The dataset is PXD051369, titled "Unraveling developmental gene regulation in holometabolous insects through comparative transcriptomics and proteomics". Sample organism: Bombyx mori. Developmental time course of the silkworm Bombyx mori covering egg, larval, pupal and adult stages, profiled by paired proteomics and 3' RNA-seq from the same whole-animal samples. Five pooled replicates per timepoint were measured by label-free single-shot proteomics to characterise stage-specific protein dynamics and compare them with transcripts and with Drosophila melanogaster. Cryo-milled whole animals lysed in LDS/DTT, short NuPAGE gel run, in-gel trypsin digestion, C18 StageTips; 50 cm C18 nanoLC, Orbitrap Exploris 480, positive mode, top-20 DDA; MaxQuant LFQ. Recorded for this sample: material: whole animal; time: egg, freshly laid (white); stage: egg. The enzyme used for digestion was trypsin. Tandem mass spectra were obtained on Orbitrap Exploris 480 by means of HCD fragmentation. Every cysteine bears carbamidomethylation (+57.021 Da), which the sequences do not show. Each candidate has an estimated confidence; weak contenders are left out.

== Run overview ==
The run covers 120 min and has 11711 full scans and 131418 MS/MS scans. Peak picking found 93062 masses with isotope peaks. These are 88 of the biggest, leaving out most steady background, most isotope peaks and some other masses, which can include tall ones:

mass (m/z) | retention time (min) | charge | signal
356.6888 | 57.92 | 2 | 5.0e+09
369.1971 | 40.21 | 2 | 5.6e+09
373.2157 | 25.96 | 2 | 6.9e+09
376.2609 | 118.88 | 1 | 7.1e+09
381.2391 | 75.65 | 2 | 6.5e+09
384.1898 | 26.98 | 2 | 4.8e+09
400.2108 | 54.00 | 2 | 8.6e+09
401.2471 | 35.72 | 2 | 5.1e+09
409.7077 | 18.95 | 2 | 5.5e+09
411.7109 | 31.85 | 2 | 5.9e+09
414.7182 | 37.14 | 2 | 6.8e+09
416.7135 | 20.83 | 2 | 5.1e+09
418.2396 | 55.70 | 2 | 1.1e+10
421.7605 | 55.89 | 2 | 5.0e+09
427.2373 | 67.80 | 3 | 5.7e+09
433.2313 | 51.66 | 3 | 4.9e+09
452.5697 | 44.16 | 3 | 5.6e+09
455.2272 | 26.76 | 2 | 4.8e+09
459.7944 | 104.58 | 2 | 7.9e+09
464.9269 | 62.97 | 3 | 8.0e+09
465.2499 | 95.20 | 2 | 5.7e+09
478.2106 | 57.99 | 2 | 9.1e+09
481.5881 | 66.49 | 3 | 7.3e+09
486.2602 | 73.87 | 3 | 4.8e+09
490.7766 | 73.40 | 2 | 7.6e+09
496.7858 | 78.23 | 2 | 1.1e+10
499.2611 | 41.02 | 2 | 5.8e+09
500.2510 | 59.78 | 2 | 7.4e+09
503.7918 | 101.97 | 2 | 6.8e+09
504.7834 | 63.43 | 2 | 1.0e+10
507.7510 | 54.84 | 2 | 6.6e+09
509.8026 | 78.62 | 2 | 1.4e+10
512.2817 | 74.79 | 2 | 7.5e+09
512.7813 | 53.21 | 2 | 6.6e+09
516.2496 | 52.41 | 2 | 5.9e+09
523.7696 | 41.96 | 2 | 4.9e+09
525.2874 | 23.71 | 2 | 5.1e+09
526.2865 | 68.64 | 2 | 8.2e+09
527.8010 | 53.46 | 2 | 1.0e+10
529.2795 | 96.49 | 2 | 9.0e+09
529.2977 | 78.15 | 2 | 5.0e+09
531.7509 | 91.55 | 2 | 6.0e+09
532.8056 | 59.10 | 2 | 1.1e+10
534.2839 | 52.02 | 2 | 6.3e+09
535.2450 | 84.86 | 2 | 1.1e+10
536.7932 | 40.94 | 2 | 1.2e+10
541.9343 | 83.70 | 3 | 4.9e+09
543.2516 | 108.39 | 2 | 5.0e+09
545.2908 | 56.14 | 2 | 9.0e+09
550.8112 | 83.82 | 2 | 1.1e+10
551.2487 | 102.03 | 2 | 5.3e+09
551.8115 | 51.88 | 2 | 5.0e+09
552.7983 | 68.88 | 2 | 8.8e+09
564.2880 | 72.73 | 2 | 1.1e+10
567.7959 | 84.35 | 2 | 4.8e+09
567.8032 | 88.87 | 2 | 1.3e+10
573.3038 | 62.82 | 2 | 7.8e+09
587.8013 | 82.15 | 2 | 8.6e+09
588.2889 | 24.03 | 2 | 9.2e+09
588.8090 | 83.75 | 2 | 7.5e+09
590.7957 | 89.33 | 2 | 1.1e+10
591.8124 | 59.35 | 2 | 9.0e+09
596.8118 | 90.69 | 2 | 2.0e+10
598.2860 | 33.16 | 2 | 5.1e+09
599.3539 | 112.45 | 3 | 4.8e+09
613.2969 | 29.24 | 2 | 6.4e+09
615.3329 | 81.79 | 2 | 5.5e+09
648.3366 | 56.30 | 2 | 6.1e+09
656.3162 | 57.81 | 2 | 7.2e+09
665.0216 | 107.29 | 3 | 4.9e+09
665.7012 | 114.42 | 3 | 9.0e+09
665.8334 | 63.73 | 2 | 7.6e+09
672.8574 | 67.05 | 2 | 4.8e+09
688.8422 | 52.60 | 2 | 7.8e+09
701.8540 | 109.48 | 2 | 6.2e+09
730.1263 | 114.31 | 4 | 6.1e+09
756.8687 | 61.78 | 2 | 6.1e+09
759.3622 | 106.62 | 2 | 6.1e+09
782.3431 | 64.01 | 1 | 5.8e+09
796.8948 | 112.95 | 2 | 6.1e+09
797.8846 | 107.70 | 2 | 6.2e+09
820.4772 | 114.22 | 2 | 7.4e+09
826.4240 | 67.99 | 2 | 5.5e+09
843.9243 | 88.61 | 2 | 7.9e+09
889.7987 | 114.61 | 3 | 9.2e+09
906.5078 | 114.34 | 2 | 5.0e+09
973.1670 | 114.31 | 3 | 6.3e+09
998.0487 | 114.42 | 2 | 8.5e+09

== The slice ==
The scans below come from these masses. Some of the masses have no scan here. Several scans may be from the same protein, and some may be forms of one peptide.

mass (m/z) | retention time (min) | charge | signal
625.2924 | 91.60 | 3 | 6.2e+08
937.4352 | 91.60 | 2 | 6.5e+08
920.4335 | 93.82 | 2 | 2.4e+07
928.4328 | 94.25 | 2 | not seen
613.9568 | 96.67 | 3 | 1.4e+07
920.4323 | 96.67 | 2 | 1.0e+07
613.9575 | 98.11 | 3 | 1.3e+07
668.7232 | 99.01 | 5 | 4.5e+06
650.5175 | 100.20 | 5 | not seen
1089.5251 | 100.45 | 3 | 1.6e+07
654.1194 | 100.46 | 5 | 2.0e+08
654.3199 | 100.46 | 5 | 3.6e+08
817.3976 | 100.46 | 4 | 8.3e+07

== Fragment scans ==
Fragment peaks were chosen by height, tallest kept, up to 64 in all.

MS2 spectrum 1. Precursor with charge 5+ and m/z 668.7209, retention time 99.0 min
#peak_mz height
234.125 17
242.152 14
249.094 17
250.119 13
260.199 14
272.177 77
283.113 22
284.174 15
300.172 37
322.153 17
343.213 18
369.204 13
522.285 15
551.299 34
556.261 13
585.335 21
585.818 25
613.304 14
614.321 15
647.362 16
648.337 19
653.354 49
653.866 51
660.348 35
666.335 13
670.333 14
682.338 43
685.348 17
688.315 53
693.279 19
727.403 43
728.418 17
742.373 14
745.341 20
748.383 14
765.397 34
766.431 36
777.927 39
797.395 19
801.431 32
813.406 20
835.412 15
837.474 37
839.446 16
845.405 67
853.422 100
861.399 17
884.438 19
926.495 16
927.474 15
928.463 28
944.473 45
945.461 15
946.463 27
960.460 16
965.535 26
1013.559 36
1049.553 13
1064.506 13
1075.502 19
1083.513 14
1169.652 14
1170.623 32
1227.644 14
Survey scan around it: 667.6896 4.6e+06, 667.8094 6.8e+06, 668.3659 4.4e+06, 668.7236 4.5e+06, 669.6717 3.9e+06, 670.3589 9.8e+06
Candidate peptides: unidentified

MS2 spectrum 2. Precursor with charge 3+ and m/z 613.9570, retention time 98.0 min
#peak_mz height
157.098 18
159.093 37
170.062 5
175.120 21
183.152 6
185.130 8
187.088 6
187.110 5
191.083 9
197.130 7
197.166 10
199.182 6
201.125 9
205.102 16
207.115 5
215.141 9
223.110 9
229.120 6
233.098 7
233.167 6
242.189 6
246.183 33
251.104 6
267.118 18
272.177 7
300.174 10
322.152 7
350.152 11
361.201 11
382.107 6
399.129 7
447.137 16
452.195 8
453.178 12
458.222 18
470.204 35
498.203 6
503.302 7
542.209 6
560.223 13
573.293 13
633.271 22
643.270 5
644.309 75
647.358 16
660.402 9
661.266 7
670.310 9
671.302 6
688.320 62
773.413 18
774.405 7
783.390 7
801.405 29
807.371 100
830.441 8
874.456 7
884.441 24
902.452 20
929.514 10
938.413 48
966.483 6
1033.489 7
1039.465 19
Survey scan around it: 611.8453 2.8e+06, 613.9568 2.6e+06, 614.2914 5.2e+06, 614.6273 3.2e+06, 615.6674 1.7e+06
Candidate peptides: {"KITDDDLTMYWD[Dehydrated]DVK": "tentative, 45%", "KITDDDLTMYWDD[Dehydrated]VK": "tentative, 45%"}
Same sequence; the site is what is uncertain.
From: Vitellogenin (VG, Q27309)
Peaks accounted for (best match):
W immonium: 159.093
int(IT-18): 197.130
int(DL-28): 201.125
int(TM-28): 205.102
int(IT): 215.141
int(DL): 229.120
int(TM): 233.098
b2: 242.189
y2: 246.183
int(YW): 350.152
int(WD[Dehydrated]D): 399.129
int(TDDD): 447.137
y4: 458.222
int(WD[Dehydrated]DV): 498.203
b5: 573.293
y5: 644.309
b6-18: 670.310
b6: 688.320
a7: 773.413
b7-18: 783.390
b7: 801.405
y6: 807.371
a8: 874.456
b8-18: 884.441
b8: 902.452
y7: 938.413
b9: 1033.489
y8: 1039.465

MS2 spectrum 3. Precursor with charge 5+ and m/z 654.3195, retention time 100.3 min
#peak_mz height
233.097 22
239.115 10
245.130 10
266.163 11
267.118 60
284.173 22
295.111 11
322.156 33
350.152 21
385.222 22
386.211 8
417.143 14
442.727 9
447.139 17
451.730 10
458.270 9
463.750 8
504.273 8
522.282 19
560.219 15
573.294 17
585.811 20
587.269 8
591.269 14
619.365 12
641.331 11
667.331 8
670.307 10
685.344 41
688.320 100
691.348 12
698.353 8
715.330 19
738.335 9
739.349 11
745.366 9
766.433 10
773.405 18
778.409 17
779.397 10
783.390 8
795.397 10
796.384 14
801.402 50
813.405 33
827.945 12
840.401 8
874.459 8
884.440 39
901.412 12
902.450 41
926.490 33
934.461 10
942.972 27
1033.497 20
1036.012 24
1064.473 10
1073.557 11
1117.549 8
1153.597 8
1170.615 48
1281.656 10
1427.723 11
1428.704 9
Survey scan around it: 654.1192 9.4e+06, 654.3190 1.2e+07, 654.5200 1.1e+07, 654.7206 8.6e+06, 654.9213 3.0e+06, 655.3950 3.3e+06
Candidate peptides: {"KITDDDLTMYWDDVKEQPFLQYHTHK at M+1": "firm, 99%"}
From: Vitellogenin (VG, Q27309)
Peaks accounted for:
int(TM): 233.097
int(HT): 239.115
int(PF): 245.130
y2-18: 266.163
int(MY-28): 267.118
y2: 284.173
int(MY): 295.111
int(YW-28): 322.156
int(YW): 350.152
y3: 385.222
int(WDD): 417.143
b8-18(2+): 442.727
int(TDDD): 447.139
b8(2+): 451.730
y7(2+): 463.750
y4-18: 504.273
y4: 522.282
b5: 573.294
y9(2+): 585.811
y10-17(2+): 641.331
y5-18: 667.331
b6-18: 670.307
y5: 685.344
b6: 688.320
y17(3+): 745.366
a7: 773.405
y12(2+): 778.409
b7-18: 783.390
y6-18: 795.397
y6-17: 796.384
b7: 801.402
y6: 813.405
y13(2+): 827.945
a8: 874.459
b8-18: 884.440
b8: 902.450
y7: 926.490
y15-17(2+): 934.461
y15(2+): 942.972
b9: 1033.497
y16(2+): 1036.012
y8: 1073.557
y17(2+): 1117.549
y9-17: 1153.597
y9: 1170.615
y10-17: 1281.656
y11: 1427.723

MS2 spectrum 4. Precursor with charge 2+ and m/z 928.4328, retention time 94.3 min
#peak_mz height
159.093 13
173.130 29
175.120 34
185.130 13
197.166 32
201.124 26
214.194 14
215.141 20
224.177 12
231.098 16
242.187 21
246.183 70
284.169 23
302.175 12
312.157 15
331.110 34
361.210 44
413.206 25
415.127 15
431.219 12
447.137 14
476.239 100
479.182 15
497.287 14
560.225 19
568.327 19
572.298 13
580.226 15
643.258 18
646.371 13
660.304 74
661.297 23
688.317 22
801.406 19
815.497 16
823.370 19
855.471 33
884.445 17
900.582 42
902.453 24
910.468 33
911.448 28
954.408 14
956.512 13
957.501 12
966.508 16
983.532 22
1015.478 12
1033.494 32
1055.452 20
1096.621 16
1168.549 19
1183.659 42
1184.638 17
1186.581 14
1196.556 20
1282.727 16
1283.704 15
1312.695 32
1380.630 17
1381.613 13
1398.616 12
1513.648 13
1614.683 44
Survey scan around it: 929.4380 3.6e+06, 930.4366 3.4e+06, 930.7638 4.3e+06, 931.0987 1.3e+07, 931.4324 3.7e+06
Candidate peptides: {"KITDDDLT[Dehydrated]MYW[Oxidation]DDVK": "speculative, 25%", "KITDDDLT[Dehydrated]M[Oxidation]YWDDVK": "speculative, 25%", "KITDDDLTM[Oxidation]YWD[Dehydrated]DVK": "speculative, 10%"}
Same sequence; the site is what is uncertain.
From: Vitellogenin (VG, Q27309), if the peptide is right
Peaks accounted for (best match):
W immonium: 159.093
a2: 214.194
b2-18: 224.177
b2: 242.187
y2: 246.183
int(DLT[Dehydrated]): 312.157
y3: 361.210
int(TDDD): 447.137
y4: 476.239
int(T[Dehydrated]MYW[Oxidation]): 580.226
y5-18: 660.304
y5-17: 661.297
b6: 688.317
b7: 801.406
y6-18: 823.370
b8: 884.445
y7-18: 954.408
b9: 1015.478
y8: 1055.452
y9: 1168.549
b11: 1380.630
y11: 1398.616
y12: 1513.648
y13: 1614.683

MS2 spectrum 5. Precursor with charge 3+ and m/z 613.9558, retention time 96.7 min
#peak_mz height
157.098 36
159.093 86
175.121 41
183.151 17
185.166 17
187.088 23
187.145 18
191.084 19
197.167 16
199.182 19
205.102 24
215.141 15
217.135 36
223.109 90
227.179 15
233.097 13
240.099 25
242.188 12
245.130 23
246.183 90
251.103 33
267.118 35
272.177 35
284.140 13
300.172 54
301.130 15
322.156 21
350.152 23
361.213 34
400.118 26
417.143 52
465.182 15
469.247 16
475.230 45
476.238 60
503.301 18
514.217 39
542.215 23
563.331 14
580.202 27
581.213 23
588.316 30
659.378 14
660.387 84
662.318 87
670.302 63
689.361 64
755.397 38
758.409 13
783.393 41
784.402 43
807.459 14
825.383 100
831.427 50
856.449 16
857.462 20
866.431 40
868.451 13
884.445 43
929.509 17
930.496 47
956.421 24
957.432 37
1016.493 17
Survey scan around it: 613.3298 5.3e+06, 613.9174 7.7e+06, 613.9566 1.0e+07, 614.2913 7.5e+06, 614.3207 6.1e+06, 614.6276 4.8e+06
Candidate peptides: {"KITD[Dehydrated]DDLTMYWDDVK": "speculative, 25%", "KITDD[Dehydrated]DLTMYWDDVK": "speculative, 25%", "KITDDD[Dehydrated]LTMYWDDVK": "speculative, 25%", "KIT[Dehydrated]DDDLTMYWDDVK": "speculative, 15%"}
Same sequence; the site is what is uncertain.
From: Vitellogenin (VG, Q27309)
Peaks accounted for (best match):
W immonium: 159.093
b2: 242.188
y2: 246.183
y3: 361.213
int(WDD): 417.143
int(YWD): 465.182
y4: 476.238
y5: 662.318
b6: 670.302
a7: 755.397
b7: 783.393
y6: 825.383
a8: 856.449
b8-18: 866.431
b8: 884.445
y7: 956.421

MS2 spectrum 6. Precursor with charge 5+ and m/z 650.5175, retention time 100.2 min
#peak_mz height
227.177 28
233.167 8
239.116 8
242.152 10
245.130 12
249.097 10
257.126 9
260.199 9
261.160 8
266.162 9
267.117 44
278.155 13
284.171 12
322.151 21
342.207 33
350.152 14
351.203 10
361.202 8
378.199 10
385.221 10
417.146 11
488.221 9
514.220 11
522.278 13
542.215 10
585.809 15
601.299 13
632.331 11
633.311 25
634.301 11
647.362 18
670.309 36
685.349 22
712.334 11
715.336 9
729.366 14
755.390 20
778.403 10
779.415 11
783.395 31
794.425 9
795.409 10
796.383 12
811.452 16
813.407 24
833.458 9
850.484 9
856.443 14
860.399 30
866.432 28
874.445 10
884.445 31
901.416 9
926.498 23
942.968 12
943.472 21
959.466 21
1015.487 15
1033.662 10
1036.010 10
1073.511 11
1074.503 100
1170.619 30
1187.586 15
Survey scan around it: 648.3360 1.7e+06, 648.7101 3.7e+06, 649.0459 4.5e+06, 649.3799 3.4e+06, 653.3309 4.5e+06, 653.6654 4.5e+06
Candidate peptides: {"KITD[Dehydrated]DDLTMYWDDVKEQPFLQYHTHK": "speculative, 25%", "KITDD[Dehydrated]DLTMYWDDVKEQPFLQYHTHK": "speculative, 25%", "KITDDD[Dehydrated]LTMYWDDVKEQPFLQYHTHK": "speculative, 25%", "KIT[Dehydrated]DDDLTMYWDDVKEQPFLQYHTHK": "speculative, 15%"}
Same sequence; the site is what is uncertain.
From: Vitellogenin (VG, Q27309)
Peaks accounted for (best match):
y2-18: 266.162
y2: 284.171
y3: 385.221
int(WDD): 417.146
y4: 522.278
y9(2+): 585.809
b6: 670.309
y5: 685.349
y12(2+): 778.403
b7: 783.395
y6-18: 795.409
y6-17: 796.383
y6: 813.407
a8: 856.443
b8-18: 866.432
b8: 884.445
y7: 926.498
y15(2+): 942.968
y15(2+) iso1: 943.472
b9: 1015.487
y16(2+): 1036.010
y9: 1170.619

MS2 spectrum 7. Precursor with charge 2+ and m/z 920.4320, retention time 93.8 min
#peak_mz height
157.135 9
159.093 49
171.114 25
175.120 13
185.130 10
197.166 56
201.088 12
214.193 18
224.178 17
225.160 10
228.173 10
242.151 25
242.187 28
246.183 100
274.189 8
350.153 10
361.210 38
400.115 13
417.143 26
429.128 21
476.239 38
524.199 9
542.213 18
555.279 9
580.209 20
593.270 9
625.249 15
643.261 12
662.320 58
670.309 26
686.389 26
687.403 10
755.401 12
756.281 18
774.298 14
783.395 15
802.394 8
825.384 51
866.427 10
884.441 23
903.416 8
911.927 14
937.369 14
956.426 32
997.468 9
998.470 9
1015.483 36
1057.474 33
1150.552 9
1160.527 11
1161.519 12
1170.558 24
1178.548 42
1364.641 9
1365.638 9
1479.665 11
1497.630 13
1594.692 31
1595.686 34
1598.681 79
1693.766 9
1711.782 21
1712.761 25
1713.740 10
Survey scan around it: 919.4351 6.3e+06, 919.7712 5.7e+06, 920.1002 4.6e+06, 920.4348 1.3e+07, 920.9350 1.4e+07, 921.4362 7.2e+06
Candidate peptides: {"KITD[Dehydrated]DDLTMYWDDVK": "tentative, 40%", "KITDD[Dehydrated]DLTMYWDDVK": "speculative, 35%", "KITDDD[Dehydrated]LTMYWDDVK": "speculative, 15%"}
Same sequence; the site is what is uncertain.
From: Vitellogenin (VG, Q27309)
Peaks accounted for (best match):
W immonium: 159.093
a2: 214.193
b2-18: 224.178
b2-17: 225.160
y2-18: 228.173
b2: 242.187
y2: 246.183
int(YW): 350.153
y3: 361.210
int(WDD): 417.143
int(TD[Dehydrated]DD): 429.128
y4: 476.239
b5: 555.279
int(YWDD): 580.209
y5: 662.320
b6: 670.309
a7: 755.401
b7: 783.395
y6: 825.384
b8-18: 866.427
b8: 884.441
parent-17(2+): 911.927
y7: 956.426
b9-18: 997.468
b9-18 iso1: 998.470
b9: 1015.483
y8: 1057.474
a10: 1150.552
b10-17: 1161.519
y9: 1170.558
b10: 1178.548
b11: 1364.641
b11 iso1: 1365.638
b12: 1479.665
y12: 1497.630
b13: 1594.692
b13 iso1: 1595.686
y13: 1598.681
b14: 1693.766

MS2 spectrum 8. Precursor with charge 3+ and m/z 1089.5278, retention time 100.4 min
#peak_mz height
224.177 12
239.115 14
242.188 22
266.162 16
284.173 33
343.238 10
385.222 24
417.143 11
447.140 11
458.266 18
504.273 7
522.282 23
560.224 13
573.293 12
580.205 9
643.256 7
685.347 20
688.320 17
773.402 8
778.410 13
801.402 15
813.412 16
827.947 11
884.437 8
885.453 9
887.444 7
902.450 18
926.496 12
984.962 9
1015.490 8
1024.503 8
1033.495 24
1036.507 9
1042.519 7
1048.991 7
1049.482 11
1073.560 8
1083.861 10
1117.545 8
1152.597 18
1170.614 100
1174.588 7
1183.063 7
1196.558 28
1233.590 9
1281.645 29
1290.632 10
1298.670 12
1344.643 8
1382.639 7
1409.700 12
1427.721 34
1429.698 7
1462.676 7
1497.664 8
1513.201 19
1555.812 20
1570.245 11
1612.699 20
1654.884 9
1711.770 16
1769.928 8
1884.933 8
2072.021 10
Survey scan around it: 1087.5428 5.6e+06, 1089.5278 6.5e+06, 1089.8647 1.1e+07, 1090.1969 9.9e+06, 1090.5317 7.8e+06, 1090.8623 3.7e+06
Candidate peptides: {"KITDDDLTMYWDDVKEQPFLQYHTHK": "firm, 99%"}
From: Vitellogenin (VG, Q27309)
Peaks accounted for:
b2-18: 224.177
int(HT): 239.115
b2: 242.188
y2-18: 266.162
y2: 284.173
b3: 343.238
y3: 385.222
int(WDD): 417.143
int(TDDD): 447.140
b4: 458.266
y4-18: 504.273
y4: 522.282
b5: 573.293
int(YWDD): 580.205
y5: 685.347
b6: 688.320
y12(2+): 778.410
b7: 801.402
y6: 813.412
y13(2+): 827.947
b8-18: 884.437
y14(2+): 885.453
b8: 902.450
y7: 926.496
b16(2+): 984.962
b9-18: 1015.490
b9: 1033.495
b17(2+): 1048.991
y8: 1073.560
parent-17(3+): 1083.861
y17(2+): 1117.545
y9-18: 1152.597
y9: 1170.614
y18(2+): 1183.063
b10: 1196.558
y19(2+): 1233.590
y10-17: 1281.645
y10: 1298.670
b11: 1382.639
y11-18: 1409.700
y11: 1427.721
y23(2+): 1462.676
b12: 1497.664
y24(2+): 1513.201
y12: 1555.812
b13: 1612.699
y13: 1654.884
b14: 1711.770
y14: 1769.928
y15: 1884.933

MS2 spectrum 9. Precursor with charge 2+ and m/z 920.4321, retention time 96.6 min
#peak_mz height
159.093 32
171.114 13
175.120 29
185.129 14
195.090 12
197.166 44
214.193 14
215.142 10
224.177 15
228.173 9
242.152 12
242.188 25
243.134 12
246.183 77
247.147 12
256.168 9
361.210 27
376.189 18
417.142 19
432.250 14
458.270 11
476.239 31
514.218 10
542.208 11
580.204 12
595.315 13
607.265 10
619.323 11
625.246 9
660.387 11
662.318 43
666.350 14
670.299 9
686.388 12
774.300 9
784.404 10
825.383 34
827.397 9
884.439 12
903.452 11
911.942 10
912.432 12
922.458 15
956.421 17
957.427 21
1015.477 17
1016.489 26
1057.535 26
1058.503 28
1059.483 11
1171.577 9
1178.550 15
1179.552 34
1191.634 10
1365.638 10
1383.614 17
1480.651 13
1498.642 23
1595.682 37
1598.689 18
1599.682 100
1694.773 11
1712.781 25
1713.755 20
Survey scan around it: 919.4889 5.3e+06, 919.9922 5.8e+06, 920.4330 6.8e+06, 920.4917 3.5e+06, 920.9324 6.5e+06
Candidate peptides: {"KITDD[Dehydrated]DLTMYWDDVK": "speculative, 35%", "KITDDD[Dehydrated]LTMYWDDVK": "speculative, 35%", "KITD[Dehydrated]DDLTMYWDDVK": "speculative, 5%", "KITDDDLT[Dehydrated]MYWDDVK": "speculative, 5%"}
Same sequence; the site is what is uncertain.
From: Vitellogenin (VG, Q27309)
Peaks accounted for (best match):
W immonium: 159.093
a2: 214.193
b2-18: 224.177
y2-18: 228.173
b2: 242.188
y2: 246.183
y3: 361.210
int(WDD): 417.142
b4: 458.270
y4: 476.239
int(YWDD): 580.204
y5: 662.318
b6: 670.299
y6: 825.383
b8: 884.439
y7: 956.421
b9: 1015.477
b10: 1178.550
y13: 1598.689

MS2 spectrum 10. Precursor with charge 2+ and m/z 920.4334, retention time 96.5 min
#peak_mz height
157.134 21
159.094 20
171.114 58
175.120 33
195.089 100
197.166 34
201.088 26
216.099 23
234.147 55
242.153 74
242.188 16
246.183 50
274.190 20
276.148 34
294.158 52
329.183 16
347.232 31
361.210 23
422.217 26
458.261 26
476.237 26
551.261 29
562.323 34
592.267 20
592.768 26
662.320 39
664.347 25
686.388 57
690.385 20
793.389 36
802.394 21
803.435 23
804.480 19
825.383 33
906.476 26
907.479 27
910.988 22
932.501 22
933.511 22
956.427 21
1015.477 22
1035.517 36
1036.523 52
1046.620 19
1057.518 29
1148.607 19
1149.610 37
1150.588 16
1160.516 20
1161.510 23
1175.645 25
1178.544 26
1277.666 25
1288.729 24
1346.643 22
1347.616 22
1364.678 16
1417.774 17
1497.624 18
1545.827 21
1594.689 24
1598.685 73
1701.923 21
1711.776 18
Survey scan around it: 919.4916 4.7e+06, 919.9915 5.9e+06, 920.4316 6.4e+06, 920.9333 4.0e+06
Candidate peptides: {"KITDD[Dehydrated]DLTMYWDDVK": "speculative, 30%", "KITDDD[Dehydrated]LTMYWDDVK": "speculative, 30%", "KITDDDLT[Dehydrated]MYWDDVK": "speculative, 20%", "KITD[Dehydrated]DDLTMYWDDVK": "speculative, 5%"}
Same sequence; the site is what is uncertain.
From: Vitellogenin (VG, Q27309)
Peaks accounted for (best match):
W immonium: 159.094
b2: 242.188
y2: 246.183
y3: 361.210
b4: 458.261
y4: 476.237
y5: 662.320
y6: 825.383
y7: 956.427
b9: 1015.477
b10-18: 1160.516
b10-17: 1161.510
b10: 1178.544
b11-18: 1346.643
b11-17: 1347.616
y12: 1497.624
b13: 1594.689
y13: 1598.685
y14: 1711.776

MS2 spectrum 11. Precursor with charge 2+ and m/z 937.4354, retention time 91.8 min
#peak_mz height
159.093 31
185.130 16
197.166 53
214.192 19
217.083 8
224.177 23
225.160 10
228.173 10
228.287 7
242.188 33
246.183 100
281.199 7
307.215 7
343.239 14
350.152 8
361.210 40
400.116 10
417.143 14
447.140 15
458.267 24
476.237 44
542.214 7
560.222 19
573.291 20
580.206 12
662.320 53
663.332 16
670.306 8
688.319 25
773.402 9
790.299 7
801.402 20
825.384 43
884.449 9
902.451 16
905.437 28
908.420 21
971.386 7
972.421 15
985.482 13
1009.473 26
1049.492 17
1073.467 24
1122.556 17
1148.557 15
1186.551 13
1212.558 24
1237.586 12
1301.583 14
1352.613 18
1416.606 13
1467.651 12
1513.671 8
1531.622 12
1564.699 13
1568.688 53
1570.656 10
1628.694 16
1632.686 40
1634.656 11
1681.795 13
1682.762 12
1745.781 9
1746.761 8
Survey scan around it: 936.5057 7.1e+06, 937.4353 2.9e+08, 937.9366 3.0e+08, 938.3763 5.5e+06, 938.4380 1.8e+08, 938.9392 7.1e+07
Compared with scan 8, this peptide measures about 1392.71 Da lighter. Shared peaks include scan 8's b2, b3, b4, b5, b6, b7 and b8.
Candidate peptides: {"KITDDDLTM[Oxidation]YWDDVK": "firm, 99%"}
From: Vitellogenin (VG, Q27309)
Peaks accounted for:
W immonium: 159.093
a2: 214.192
int(TD): 217.083
b2-18: 224.177
b2-17: 225.160
y2-18: 228.173
b2: 242.188
y2: 246.183
b3: 343.239
int(YW): 350.152
y3: 361.210
int(WDD): 417.143
int(TDDD): 447.140
b4: 458.267
y4: 476.237
b5: 573.291
int(YWDD): 580.206
y5: 662.320
b6-18: 670.306
b6: 688.319
b7: 801.402
y6: 825.384
b8-18: 884.449
b8: 902.451
parent-64(2+): 905.437
y7-64: 908.420
y7: 972.421
y8-64: 1009.473
b9: 1049.492
y8: 1073.467
y9-64: 1122.556
b10-64: 1148.557
y9: 1186.551
b10: 1212.558
y10-64: 1237.586
y10: 1301.583
y11-64: 1352.613
y11: 1416.606
b12: 1513.671
y12: 1531.622
b13-64: 1564.699
y13-64: 1568.688
b13: 1628.694
y13: 1632.686
y14: 1745.781

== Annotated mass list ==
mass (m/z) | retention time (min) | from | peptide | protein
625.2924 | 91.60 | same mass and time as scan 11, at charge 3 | KITDDDLTM[Oxidation]YWDDVK | VG
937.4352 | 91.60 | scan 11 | KITDDDLTM[Oxidation]YWDDVK | VG
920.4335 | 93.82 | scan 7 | KITD[Dehydrated]DDLTMYWDDVK (site uncertain) | VG
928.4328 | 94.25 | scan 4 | KITDDDLT[Dehydrated]MYW[Oxidation]DDVK (only a guess) | VG, if the peptide is right
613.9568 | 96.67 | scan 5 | KITD[Dehydrated]DDLTMYWDDVK (site uncertain) | VG
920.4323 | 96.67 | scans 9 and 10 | KITDD[Dehydrated]DLTMYWDDVK (site uncertain) | VG
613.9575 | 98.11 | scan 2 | KITDDDLTMYWD[Dehydrated]DVK (site uncertain) | VG
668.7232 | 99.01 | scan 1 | unknown | -
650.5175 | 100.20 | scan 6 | KITD[Dehydrated]DDLTMYWDDVKEQPFLQYHTHK (site uncertain) | VG
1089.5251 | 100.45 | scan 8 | KITDDDLTMYWDDVKEQPFLQYHTHK | VG
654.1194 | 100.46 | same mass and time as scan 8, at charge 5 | KITDDDLTMYWDDVKEQPFLQYHTHK | VG
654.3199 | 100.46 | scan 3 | KITDDDLTMYWDDVKEQPFLQYHTHK at M+1 | VG
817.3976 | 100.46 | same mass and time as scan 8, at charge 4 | KITDDDLTMYWDDVKEQPFLQYHTHK | VG

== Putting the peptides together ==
- Scans 2, 3, 5, 6, 7, 8, 9, 10 and 11: 2 peptides of Vitellogenin (VG, Q27309). These scans cover residues 1540-1565 of its 1782 residues. Scan 4 may belong here too.